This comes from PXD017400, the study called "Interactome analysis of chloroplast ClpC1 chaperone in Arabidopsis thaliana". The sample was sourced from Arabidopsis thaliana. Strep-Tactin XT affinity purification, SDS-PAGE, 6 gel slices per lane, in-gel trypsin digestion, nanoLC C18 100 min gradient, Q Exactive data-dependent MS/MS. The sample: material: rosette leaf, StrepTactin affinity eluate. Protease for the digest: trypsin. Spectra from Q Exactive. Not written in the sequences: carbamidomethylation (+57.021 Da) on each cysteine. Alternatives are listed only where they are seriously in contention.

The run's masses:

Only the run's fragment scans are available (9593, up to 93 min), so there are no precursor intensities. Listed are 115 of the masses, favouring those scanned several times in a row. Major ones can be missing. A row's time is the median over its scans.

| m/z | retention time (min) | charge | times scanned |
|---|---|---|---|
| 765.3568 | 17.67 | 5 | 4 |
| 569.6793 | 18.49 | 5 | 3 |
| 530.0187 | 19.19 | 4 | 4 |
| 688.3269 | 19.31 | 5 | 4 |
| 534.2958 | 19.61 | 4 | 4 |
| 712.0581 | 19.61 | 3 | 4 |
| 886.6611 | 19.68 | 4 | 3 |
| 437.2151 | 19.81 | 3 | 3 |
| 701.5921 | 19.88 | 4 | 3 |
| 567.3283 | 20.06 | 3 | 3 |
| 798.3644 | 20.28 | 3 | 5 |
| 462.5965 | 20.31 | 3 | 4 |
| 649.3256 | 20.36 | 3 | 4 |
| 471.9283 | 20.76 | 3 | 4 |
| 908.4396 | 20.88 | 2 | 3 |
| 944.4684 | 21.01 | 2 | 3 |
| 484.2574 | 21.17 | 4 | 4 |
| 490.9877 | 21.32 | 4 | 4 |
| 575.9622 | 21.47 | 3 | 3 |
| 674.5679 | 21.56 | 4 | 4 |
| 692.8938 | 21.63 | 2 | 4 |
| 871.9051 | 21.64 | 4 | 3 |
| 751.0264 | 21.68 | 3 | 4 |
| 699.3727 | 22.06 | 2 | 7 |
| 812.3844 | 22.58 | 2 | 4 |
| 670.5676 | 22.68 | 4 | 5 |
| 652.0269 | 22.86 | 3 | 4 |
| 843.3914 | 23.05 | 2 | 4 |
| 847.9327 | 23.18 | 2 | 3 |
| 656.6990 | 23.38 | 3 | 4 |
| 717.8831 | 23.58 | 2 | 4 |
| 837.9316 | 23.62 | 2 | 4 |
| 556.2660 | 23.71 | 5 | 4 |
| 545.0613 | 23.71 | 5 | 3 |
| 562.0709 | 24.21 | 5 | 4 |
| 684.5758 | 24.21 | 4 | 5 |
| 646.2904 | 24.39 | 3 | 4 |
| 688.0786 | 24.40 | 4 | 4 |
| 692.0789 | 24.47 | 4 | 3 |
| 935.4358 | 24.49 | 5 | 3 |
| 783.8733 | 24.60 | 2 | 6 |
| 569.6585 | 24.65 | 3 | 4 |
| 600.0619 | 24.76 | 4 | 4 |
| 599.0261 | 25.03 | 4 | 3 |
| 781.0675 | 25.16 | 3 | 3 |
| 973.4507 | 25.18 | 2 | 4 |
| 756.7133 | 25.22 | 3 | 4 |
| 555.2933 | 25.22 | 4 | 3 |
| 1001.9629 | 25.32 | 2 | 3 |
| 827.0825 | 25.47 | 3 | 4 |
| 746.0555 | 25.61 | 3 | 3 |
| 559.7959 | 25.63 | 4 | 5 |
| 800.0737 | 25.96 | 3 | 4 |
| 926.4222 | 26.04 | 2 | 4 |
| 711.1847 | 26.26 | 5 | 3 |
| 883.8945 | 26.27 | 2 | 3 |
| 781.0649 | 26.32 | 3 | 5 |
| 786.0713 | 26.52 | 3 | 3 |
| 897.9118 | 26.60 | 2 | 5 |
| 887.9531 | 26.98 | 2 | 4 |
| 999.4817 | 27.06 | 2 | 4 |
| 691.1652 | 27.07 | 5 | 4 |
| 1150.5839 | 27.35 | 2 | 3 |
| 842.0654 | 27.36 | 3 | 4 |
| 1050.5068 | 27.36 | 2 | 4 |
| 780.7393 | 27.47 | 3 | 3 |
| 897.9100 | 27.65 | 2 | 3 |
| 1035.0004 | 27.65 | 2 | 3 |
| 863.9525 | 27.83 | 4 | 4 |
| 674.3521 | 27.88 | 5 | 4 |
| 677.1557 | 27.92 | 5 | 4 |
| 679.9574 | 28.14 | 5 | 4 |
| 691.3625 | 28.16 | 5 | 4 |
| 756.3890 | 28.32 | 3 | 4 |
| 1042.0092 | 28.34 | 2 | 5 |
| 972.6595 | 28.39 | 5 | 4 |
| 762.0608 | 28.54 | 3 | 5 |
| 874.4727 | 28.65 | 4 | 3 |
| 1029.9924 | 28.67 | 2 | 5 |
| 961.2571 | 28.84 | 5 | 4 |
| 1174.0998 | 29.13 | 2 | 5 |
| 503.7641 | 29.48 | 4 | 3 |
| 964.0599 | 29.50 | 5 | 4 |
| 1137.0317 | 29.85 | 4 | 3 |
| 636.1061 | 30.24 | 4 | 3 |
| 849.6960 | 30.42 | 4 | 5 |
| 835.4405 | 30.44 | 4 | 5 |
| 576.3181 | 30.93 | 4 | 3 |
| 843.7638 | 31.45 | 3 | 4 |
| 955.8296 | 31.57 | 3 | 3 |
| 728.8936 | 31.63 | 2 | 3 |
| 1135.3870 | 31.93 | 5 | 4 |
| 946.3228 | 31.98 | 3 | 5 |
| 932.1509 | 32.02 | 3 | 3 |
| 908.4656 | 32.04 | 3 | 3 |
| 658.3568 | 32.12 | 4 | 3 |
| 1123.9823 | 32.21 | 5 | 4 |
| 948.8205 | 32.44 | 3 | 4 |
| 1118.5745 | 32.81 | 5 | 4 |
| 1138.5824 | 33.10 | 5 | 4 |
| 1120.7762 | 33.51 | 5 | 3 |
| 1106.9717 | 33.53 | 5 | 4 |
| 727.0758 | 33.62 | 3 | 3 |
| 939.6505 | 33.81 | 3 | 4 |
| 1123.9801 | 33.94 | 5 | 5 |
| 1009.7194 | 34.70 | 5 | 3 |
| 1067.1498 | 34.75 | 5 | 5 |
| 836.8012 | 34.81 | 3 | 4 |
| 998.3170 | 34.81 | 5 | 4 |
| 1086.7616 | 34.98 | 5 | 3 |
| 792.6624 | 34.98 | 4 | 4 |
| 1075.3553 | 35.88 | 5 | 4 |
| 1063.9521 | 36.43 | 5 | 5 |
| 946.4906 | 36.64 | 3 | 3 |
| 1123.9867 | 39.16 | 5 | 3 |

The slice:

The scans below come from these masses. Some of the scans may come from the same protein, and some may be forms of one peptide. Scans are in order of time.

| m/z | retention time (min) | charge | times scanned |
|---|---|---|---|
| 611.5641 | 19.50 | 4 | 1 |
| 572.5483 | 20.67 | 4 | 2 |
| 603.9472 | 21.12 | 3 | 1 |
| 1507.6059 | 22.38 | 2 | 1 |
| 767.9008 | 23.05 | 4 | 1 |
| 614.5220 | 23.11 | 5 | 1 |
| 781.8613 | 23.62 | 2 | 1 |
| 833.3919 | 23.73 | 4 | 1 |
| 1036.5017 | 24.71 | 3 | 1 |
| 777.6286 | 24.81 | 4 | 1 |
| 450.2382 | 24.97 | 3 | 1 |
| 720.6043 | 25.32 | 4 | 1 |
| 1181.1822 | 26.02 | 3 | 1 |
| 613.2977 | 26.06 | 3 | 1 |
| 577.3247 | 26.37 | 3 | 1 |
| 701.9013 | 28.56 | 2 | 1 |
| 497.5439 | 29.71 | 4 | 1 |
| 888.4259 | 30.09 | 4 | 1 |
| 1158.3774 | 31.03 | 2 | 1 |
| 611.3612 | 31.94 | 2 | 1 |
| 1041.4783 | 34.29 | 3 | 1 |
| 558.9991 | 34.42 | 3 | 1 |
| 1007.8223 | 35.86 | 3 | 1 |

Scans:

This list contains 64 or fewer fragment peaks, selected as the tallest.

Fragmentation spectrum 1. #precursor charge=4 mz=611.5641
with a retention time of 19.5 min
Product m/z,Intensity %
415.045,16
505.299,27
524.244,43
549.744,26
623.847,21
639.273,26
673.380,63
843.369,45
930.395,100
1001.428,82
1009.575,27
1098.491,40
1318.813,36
Top candidate: AQGKKPTGLGAPPAAPASGFDGYER
Conf.: probable
Fragment matches: {"b11++": 505.299, "y4": 524.244, "y10++": 549.744, "y5": 639.273, "b15++": 673.380, "y7": 843.369, "y8": 930.395, "y9": 1001.428, "b11": 1009.575, "y10": 1098.491}

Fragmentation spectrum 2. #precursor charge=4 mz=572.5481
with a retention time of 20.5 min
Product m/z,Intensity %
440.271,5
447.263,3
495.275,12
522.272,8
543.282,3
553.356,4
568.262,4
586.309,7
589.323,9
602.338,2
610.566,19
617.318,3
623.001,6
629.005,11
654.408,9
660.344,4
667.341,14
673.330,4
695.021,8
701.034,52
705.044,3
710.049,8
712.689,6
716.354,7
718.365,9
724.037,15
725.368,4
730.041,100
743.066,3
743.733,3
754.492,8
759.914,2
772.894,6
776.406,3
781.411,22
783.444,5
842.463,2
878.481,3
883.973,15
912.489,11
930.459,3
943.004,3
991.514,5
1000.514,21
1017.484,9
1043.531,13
Top candidate: not identified

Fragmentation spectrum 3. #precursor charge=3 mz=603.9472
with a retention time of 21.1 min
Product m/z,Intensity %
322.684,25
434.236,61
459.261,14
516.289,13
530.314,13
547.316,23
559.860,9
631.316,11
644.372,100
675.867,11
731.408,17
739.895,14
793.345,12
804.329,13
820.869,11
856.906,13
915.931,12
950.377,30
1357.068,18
Top candidate: AFCHFSAEESPISATR
Conf.: probable
Fragment matches: {"y6++": 322.684, "y4": 434.236, "y5": 547.316, "y6": 644.372, "y7": 731.408, "b8": 950.377}

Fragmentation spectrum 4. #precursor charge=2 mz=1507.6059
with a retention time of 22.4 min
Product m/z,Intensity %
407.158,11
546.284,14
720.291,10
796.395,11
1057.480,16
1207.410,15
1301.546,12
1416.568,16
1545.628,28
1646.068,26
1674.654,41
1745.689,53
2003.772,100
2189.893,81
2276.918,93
Top candidate: NYEETTSSVEEAEEDDESSSSYGEVNK
Conf.: probable
Fragment matches: {"b3": 407.158, "y5": 546.284, "b6-H2O": 720.291, "y7": 796.395, "y10": 1057.480, "y12": 1301.546, "y13": 1416.568, "y14": 1545.628, "y15": 1674.654, "y16": 1745.689, "y18": 2003.772, "y20": 2189.893, "y21": 2276.918}

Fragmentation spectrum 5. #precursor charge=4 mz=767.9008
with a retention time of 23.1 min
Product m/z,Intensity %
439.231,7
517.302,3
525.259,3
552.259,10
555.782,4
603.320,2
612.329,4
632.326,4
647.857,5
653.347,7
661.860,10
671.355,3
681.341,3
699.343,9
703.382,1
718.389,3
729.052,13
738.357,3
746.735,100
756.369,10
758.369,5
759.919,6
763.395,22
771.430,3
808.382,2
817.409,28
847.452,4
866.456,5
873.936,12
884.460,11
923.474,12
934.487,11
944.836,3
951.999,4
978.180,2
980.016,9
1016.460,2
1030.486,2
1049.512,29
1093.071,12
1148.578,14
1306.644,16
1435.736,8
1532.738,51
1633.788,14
Top candidate: HTEALFGKPEIVITPEGTVDSSKDEQIK
Conf.: secure
Fragment matches: {"y4": 517.302, "y9++": 525.259, "b10++": 555.782, "b11-H2O++": 603.320, "b11++": 612.329, "y5": 632.326, "b12-NH3++": 653.347, "b12++": 661.860, "a6": 671.355, "b6-H2O": 681.341, "b6": 699.343, "b13++": 718.389, "y20+++": 729.052, "b7-H2O": 738.357, "b7": 756.369, "y14-NH3++": 758.369, "b14-H2O++": 759.919, "precursor-H2O++++": 763.395, "y15-H2O++": 808.382, "y15++": 817.409, "y7": 847.452, "b8-H2O": 866.456, "y16++": 873.936, "b8": 884.460, "y17++": 923.474, "y8": 934.487, "b18-H2O++": 951.999, "y18++": 980.016, "y9": 1049.512, "y20++": 1093.071, "y10": 1148.578, "y12": 1306.644, "y14": 1532.738, "y15": 1633.788}

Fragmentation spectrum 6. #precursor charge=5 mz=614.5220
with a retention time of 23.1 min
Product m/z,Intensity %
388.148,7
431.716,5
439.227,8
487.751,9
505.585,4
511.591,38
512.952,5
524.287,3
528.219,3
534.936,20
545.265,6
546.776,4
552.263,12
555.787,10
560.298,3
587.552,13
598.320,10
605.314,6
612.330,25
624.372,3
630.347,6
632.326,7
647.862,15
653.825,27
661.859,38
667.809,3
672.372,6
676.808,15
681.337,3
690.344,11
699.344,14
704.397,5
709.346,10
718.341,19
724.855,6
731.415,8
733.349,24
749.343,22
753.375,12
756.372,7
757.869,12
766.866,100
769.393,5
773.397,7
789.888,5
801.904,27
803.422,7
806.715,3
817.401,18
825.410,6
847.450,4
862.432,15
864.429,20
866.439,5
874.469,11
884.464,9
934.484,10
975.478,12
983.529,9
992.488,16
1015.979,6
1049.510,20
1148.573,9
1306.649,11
Same neutral mass as scan 5, in a different charge state and at about the same time. Recurring here: scan 5's b12++, y5, y7, y8, y9, y10, y12 and y15++.
Top candidate: HTEALFGKPEIVITPEGTVDSSKDEQIK
Conf.: secure
Fragment matches: {"y14+++": 511.591, "b14+++": 512.952, "y15+++": 545.265, "b10-H2O++": 546.776, "b10++": 555.787, "b11++": 612.330, "y5": 632.326, "y12++": 653.825, "b12++": 661.859, "b6-H2O": 681.337, "b6": 699.344, "y13-H2O++": 709.346, "y13++": 718.341, "b7": 756.372, "y14-H2O++": 757.869, "y14++": 766.866, "y15++": 817.401, "y7": 847.450, "b8-H2O": 866.439, "b8": 884.464, "y8": 934.484, "y9": 1049.510, "y10": 1148.573, "y12": 1306.649}

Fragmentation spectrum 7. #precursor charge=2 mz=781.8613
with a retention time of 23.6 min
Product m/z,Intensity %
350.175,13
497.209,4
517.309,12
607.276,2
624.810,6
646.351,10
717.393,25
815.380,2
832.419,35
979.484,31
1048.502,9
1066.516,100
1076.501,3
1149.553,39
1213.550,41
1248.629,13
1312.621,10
Top candidate: SYVM(ox)SFDAETLQR
Conf.: secure
Fragment matches: {"b3": 350.175, "b4": 497.209, "y4": 517.309, "y10++": 607.276, "y5": 646.351, "y6": 717.393, "y7": 832.419, "y8": 979.484, "y9-H2O": 1048.502, "y9": 1066.516, "y10-CH4SO": 1149.553, "y10": 1213.550, "y11-CH4SO": 1248.629, "y11": 1312.621}

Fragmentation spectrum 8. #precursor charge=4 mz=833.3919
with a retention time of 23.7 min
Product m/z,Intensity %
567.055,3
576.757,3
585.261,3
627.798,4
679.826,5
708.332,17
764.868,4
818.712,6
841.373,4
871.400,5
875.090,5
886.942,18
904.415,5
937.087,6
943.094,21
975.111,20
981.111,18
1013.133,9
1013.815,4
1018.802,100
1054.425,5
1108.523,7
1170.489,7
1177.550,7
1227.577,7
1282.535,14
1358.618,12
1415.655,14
Top candidate: YIIDGEWTHNEAEPFIGPNKDGHTNNYAK
Conf.: probable
Fragment matches: {"y12++": 679.826, "y13++": 708.332, "y14++": 764.868, "y22+++": 818.712, "y16++": 886.942, "y8": 904.415, "y26+++": 981.111, "y27+++": 1018.802, "y20++": 1108.523, "y22++": 1227.577, "b11": 1358.618, "y13": 1415.655}

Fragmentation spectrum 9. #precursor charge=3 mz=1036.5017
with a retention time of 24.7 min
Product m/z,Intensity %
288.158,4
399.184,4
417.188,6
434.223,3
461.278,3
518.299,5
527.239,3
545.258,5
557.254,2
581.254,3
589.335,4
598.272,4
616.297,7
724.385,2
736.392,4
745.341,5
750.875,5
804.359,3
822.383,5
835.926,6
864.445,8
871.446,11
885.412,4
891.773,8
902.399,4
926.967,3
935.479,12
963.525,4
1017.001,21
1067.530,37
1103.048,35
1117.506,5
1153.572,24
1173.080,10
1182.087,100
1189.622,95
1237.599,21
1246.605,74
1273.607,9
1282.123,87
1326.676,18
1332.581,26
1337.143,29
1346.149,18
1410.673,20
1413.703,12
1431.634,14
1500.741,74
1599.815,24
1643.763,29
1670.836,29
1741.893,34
Top candidate: TSVEQAEGTATYQAAVSSHPEVGAFAGGVSAK
Conf.: secure
Fragment matches: {"b3": 288.158, "b4-H2O": 399.184, "y5": 461.278, "y6": 518.299, "b5-H2O": 527.239, "b5": 545.258, "y7": 589.335, "b6-H2O": 598.272, "b6": 616.297, "y8": 736.392, "b7": 745.341, "y16++": 750.875, "y18++": 835.926, "y10": 864.445, "y19++": 871.446, "y20-NH3++": 926.967, "y20++": 935.479, "y11": 963.525, "y21++": 1017.001, "y22++": 1067.530, "y23++": 1103.048, "y24++": 1153.572, "y25-H2O++": 1173.080, "y25++": 1182.087, "y13": 1189.622, "y26-H2O++": 1237.599, "y26++": 1246.605, "y27-NH3++": 1273.607, "y27++": 1282.123, "y14": 1326.676, "y28-H2O++": 1337.143, "y28++": 1346.149, "y29++": 1410.673, "y15": 1413.703, "y16": 1500.741, "y17": 1599.815, "y18": 1670.836, "y19": 1741.893}

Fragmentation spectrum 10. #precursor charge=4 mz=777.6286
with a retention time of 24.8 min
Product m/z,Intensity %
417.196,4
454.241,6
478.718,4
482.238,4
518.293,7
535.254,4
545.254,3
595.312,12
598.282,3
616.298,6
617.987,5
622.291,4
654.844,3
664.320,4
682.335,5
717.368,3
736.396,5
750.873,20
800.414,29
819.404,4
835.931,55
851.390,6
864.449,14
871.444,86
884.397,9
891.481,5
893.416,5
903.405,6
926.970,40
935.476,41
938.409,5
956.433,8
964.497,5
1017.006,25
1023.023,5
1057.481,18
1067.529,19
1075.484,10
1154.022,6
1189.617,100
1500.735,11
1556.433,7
The same neutral mass as scan 9, at another charge and at about the same time. The peaks in common include scan 9's y13, y16, y16++, y18++, y19++, y20++, y21++ and y22++.
Top candidate: TSVEQAEGTATYQAAVSSHPEVGAFAGGVSAK
Conf.: probable
Fragment matches: {"b4": 417.196, "y6": 518.293, "b5": 545.254, "y13++": 595.312, "b6-H2O": 598.282, "b6": 616.298, "y14-H2O++": 654.844, "y8": 736.396, "y16++": 750.873, "y17++": 800.414, "y18++": 835.931, "y10": 864.449, "y19++": 871.444, "b9": 903.405, "y20-NH3++": 926.970, "y20++": 935.476, "b10-H2O": 956.433, "y21++": 1017.006, "b11-H2O": 1057.481, "y22++": 1067.529, "b11": 1075.484, "y13": 1189.617, "y16": 1500.735}

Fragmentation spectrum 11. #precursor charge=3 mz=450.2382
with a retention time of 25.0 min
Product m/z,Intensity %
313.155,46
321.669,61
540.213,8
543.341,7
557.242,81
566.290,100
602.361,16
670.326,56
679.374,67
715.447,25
Top candidate: GNRNDLLDYLR
Conf.: probable
Fragment matches: {"b5-NH3": 540.213, "b5": 557.242, "y4": 566.290, "b6": 670.326, "y5": 679.374}

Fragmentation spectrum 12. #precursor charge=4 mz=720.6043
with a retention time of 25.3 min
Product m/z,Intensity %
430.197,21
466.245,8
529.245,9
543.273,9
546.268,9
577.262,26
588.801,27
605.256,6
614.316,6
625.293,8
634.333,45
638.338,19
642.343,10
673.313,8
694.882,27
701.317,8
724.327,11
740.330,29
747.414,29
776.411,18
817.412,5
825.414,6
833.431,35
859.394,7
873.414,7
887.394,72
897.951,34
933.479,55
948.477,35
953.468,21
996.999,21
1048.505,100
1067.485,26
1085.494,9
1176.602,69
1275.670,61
Top candidate: YFKGEDFPTENYIVKDGELAPQYR
Conf.: secure
Fragment matches: {"int. KGED": 430.197, "y3": 466.245, "y4-NH3": 546.268, "y10++": 588.801, "int. PTENY": 605.256, "b5": 625.293, "y5": 634.333, "y11++": 638.338, "y12++": 694.882, "b6": 740.330, "y6": 747.414, "y13++": 776.411, "y14++": 833.431, "a7": 859.394, "b7": 887.394, "y15++": 897.951, "y8": 933.479, "y16++": 948.477, "y17++": 996.999, "y9": 1048.505, "b9-H2O": 1067.485, "b9": 1085.494, "y10": 1176.602, "y11": 1275.670}

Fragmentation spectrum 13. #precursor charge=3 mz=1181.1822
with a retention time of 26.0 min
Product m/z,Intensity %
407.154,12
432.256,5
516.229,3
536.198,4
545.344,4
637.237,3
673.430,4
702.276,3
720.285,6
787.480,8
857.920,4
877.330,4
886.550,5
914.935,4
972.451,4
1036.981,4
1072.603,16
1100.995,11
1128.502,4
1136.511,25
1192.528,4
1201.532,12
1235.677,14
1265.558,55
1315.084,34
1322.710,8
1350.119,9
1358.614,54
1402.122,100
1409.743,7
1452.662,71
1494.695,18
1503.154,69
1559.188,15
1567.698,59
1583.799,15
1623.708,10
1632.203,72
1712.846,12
Top candidate: NYEETTSSVEEAEEDDESSSSYGEVNKIIGSR via the M+1 peak
Conf.: secure
Fragment matches: {"b3": 407.154, "y4": 432.256, "b4": 536.198, "y5": 545.344, "b5": 637.237, "y6": 673.430, "b6-H2O": 720.285, "y7": 787.480, "y8": 886.550, "y10": 1072.603, "y20++": 1100.995, "y21++": 1136.511, "y22-NH3++": 1192.528, "y11": 1235.677, "y23++": 1265.558, "y24++": 1315.084, "y12": 1322.710, "y25-NH3++": 1350.119, "y25++": 1358.614, "y26++": 1402.122, "y13": 1409.743, "y27++": 1452.662, "y28++": 1503.154, "y29-NH3++": 1559.188, "y29++": 1567.698, "y15": 1583.799, "y30-NH3++": 1623.708, "y30++": 1632.203, "y16": 1712.846}

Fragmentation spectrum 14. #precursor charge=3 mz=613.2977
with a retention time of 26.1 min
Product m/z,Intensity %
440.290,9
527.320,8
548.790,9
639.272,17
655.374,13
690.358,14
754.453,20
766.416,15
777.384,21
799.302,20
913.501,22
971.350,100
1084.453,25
Top candidate: GKDLLQVIGDCGDEYR
Conf.: probable
Fragment matches: {"b5": 527.320, "y5": 639.272, "b6": 655.374, "b7": 754.453, "y6": 799.302, "y8": 971.350, "y9": 1084.453}

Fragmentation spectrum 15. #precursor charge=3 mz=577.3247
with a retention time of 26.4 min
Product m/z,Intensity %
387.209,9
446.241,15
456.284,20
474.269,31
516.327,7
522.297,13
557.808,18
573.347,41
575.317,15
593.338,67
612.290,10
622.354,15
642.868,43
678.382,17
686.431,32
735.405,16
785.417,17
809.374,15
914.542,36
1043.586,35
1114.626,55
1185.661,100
Top candidate: LFNAVAAEDLIVKGNR
Conf.: secure
Fragment matches: {"b4": 446.241, "y9++": 522.297, "y5": 573.347, "y11++": 593.338, "y12++": 642.868, "y13++": 678.382, "y6": 686.431, "y14++": 735.405, "y8": 914.542, "y9": 1043.586, "y10": 1114.626, "y11": 1185.661}

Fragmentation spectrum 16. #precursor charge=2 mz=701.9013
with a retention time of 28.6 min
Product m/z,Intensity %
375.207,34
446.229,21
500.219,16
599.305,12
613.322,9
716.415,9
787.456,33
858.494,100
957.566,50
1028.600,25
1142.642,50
Compared with scan 15, the neutral mass is about 327.16 Da lighter. Shifted by that mass: scan 15's y9 to 716.415 (y6 here), y10 to 787.456 (y7 here), y11 to 858.494 (y8 here).
Top candidate: LFNAVAAEDLIVK
Conf.: secure
Fragment matches: {"b3": 375.207, "y6": 716.415, "y7": 787.456, "y8": 858.494, "y9": 957.566, "y10": 1028.600, "y11": 1142.642}

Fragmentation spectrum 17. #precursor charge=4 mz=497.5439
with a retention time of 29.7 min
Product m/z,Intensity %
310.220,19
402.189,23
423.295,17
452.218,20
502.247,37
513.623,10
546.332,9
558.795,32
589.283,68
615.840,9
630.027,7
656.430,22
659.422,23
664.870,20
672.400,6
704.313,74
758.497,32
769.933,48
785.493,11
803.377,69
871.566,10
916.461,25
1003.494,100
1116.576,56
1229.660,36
Top candidate: VIVHPLVLLSIVDHYNR
Conf.: secure
Fragment matches: {"y6++": 402.189, "int. PLVL": 423.295, "y3": 452.218, "y8++": 502.247, "y13+++": 513.623, "b5": 546.332, "y9++": 558.795, "y4": 589.283, "y16+++": 630.027, "b6": 659.422, "y11++": 664.870, "y5": 704.313, "b7": 758.497, "y13++": 769.933, "y6": 803.377, "b8": 871.566, "y7": 916.461, "y8": 1003.494, "y9": 1116.576, "y10": 1229.660}

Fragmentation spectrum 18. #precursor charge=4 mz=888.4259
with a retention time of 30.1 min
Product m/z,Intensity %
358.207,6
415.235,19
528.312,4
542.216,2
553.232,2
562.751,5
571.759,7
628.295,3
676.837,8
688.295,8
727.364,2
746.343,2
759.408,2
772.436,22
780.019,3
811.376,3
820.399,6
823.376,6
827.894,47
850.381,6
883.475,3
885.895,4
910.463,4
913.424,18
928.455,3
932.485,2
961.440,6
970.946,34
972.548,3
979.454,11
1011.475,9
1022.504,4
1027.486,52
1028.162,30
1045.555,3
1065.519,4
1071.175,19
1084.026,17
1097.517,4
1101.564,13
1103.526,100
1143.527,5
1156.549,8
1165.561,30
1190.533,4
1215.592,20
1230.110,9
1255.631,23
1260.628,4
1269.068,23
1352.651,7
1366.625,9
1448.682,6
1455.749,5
Top candidate: ELPEGQFEYKYIIDGEWTHNEAEPFIGPNK
Conf.: secure
Fragment matches: {"y3": 358.207, "y4": 415.235, "y5": 528.312, "y12++": 676.837, "int. PEGQFE": 688.295, "y13++": 727.364, "y7": 772.436, "y14++": 820.399, "y28++++": 827.894, "y8-H2O": 883.475, "y16++": 913.424, "y17++": 970.946, "y18++": 1027.486, "y26+++": 1028.162, "y27+++": 1071.175, "y19++": 1084.026, "b28+++": 1097.517, "y10": 1101.564, "y28+++": 1103.526, "y20-H2O++": 1156.549, "y20++": 1165.561, "y11": 1215.592, "y12": 1352.651, "b11-H2O": 1366.625}

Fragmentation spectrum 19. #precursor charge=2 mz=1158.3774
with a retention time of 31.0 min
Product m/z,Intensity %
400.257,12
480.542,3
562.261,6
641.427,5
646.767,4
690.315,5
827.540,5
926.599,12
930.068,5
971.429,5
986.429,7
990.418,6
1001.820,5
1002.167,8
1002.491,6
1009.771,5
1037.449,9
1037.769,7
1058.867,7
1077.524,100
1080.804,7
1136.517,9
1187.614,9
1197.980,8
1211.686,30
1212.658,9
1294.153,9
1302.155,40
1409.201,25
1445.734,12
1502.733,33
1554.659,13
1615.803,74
Top candidate: none found

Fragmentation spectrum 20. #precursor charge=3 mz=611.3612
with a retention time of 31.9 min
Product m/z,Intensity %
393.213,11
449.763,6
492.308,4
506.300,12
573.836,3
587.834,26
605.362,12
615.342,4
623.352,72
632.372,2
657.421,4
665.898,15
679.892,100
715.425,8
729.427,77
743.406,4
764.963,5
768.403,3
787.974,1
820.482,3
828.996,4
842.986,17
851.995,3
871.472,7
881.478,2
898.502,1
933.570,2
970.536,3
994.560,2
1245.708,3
Top candidate: RRTLEEILYALVVQK via the M+1 peak
Conf.: probable
Fragment matches: {"b6++": 393.213, "b7++": 449.763, "b8++": 506.300, "b9++": 587.834, "precursor-NH3+++": 605.362, "b10++": 623.352, "y6": 657.421, "b11++": 679.892, "b12++": 729.427, "b6-NH3": 768.403, "y7": 820.482, "y14-H2O++": 828.996, "b14++": 842.986, "b7-NH3": 881.478, "b7": 898.502, "y8": 933.570, "b8-NH3": 994.560, "b10": 1245.708}

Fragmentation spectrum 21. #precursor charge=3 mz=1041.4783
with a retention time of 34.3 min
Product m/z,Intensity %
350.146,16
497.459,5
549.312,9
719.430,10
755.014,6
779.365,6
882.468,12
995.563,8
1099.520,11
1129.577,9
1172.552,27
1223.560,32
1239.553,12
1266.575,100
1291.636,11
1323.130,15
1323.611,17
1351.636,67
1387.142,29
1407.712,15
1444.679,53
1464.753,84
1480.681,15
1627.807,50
Top candidate: YADAGLSTFDMADHYGPAEDLYGIFINR
Conf.: probable
Fragment matches: {"y4": 549.312, "y6": 719.430, "b8": 779.365, "y7": 882.468, "y8": 995.563, "y20++": 1172.552, "y22++": 1266.575, "y23++": 1323.130, "y24++": 1351.636, "y25++": 1387.142, "y12": 1407.712, "y26++": 1444.679, "y13": 1464.753, "y14": 1627.807}

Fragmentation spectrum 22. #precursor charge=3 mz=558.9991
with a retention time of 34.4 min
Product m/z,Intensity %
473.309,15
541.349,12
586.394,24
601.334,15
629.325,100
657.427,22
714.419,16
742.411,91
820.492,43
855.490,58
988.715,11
Top candidate: RTLEEILYALVVQK
Conf.: probable
Fragment matches: {"y4": 473.309, "y5": 586.394, "a5": 601.334, "b5": 629.325, "y6": 657.427, "a6": 714.419, "b6": 742.411, "y7": 820.492, "b7": 855.490}

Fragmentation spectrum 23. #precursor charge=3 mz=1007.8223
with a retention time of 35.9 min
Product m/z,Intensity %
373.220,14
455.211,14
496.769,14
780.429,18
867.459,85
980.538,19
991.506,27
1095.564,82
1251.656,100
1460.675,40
Top candidate: TIFCLQQDPDLEYFGVDISSIQAYAK
Conf.: uncertain
Fragment matches: {"int. PDLE": 455.211, "y7": 780.429, "y8": 867.459, "y9": 980.538, "y10": 1095.564, "y12": 1251.656, "b12": 1460.675}

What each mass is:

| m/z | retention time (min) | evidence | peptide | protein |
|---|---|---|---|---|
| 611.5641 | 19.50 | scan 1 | AQGKKPTGLGAPPAAPASGFDGYER | At4g34450 |
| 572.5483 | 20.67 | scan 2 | unknown | - |
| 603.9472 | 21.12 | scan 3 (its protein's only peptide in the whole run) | AFCHFSAEESPISATR | Carbohydrate kinase PfkB domain-containing protein (A0A5S9XWE6) (rests on one peptide) |
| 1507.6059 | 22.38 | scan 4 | NYEETTSSVEEAEEDDESSSSYGEVNK | CAO |
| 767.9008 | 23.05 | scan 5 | HTEALFGKPEIVITPEGTVDSSKDEQIK | At3g17800 |
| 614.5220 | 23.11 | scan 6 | HTEALFGKPEIVITPEGTVDSSKDEQIK | At3g17800 |
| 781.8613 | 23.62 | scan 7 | SYVM(ox)SFDAETLQR | At3g17800 |
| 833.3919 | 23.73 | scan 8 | YIIDGEWTHNEAEPFIGPNKDGHTNNYAK | DSP4 |
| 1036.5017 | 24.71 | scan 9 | TSVEQAEGTATYQAAVSSHPEVGAFAGGVSAK | At3g17800 |
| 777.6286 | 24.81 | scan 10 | TSVEQAEGTATYQAAVSSHPEVGAFAGGVSAK | At3g17800 |
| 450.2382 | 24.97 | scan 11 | GNRNDLLDYLR | hypothetical protein (A0A7G2F7N6) |
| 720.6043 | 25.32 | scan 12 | YFKGEDFPTENYIVKDGELAPQYR | FDH1 |
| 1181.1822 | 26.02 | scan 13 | NYEETTSSVEEAEEDDESSSSYGEVNKIIGSR via the M+1 peak | CAO |
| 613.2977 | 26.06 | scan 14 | GKDLLQVIGDCGDEYR | hypothetical protein (A0A7G2EEC1) |
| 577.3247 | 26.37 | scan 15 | LFNAVAAEDLIVKGNR | THI1 |
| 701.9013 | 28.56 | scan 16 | LFNAVAAEDLIVK | THI1 |
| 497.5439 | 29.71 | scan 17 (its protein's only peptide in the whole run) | VIVHPLVLLSIVDHYNR | RPN8B (rests on one peptide) |
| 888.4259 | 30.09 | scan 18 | ELPEGQFEYKYIIDGEWTHNEAEPFIGPNK | DSP4 |
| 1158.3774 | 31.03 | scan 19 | unknown | - |
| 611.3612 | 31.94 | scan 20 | RRTLEEILYALVVQK via the M+1 peak | At3g17800 |
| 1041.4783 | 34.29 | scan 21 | YADAGLSTFDMADHYGPAEDLYGIFINR | hypothetical protein (A0A7G2EEC1) |
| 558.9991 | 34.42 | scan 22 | RTLEEILYALVVQK | At3g17800 |
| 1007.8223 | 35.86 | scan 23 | TIFCLQQDPDLEYFGVDISSIQAYAK (uncertain) | DSP4, if the peptide is right |

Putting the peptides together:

- Scans 4 and 13: 2 peptides of Signal recognition particle 43 kDa protein, chloroplastic (CAO, O22265). These scans cover residues 62-93 of its 373 residues.
- Scans 5, 6, 7, 9, 10, 20 and 22: 5 peptides of UV-B-induced protein At3g17800, chloroplastic (At3g17800, Q9LVJ0). These scans cover residues 163-177, 286-317, 330-342 and 358-385 of its 421 residues.
- Scans 8 and 18: 2 peptides of Phosphoglucan phosphatase DSP4, chloroplastic (DSP4, Q9FEB5). These scans cover residues 298-336 of its 379 residues. Scan 23 may belong here too.
- Scans 14 and 21: 2 peptides of hypothetical protein (AT9943_LOCUS7852, A0A7G2EEC1). These scans cover residues 87-114 and 367-382 of its 2252 residues.
- Scans 15 and 16: 2 peptides of Thiamine thiazole synthase, chloroplastic (THI1, Q38814). These scans cover residues 181-196 of its 349 residues.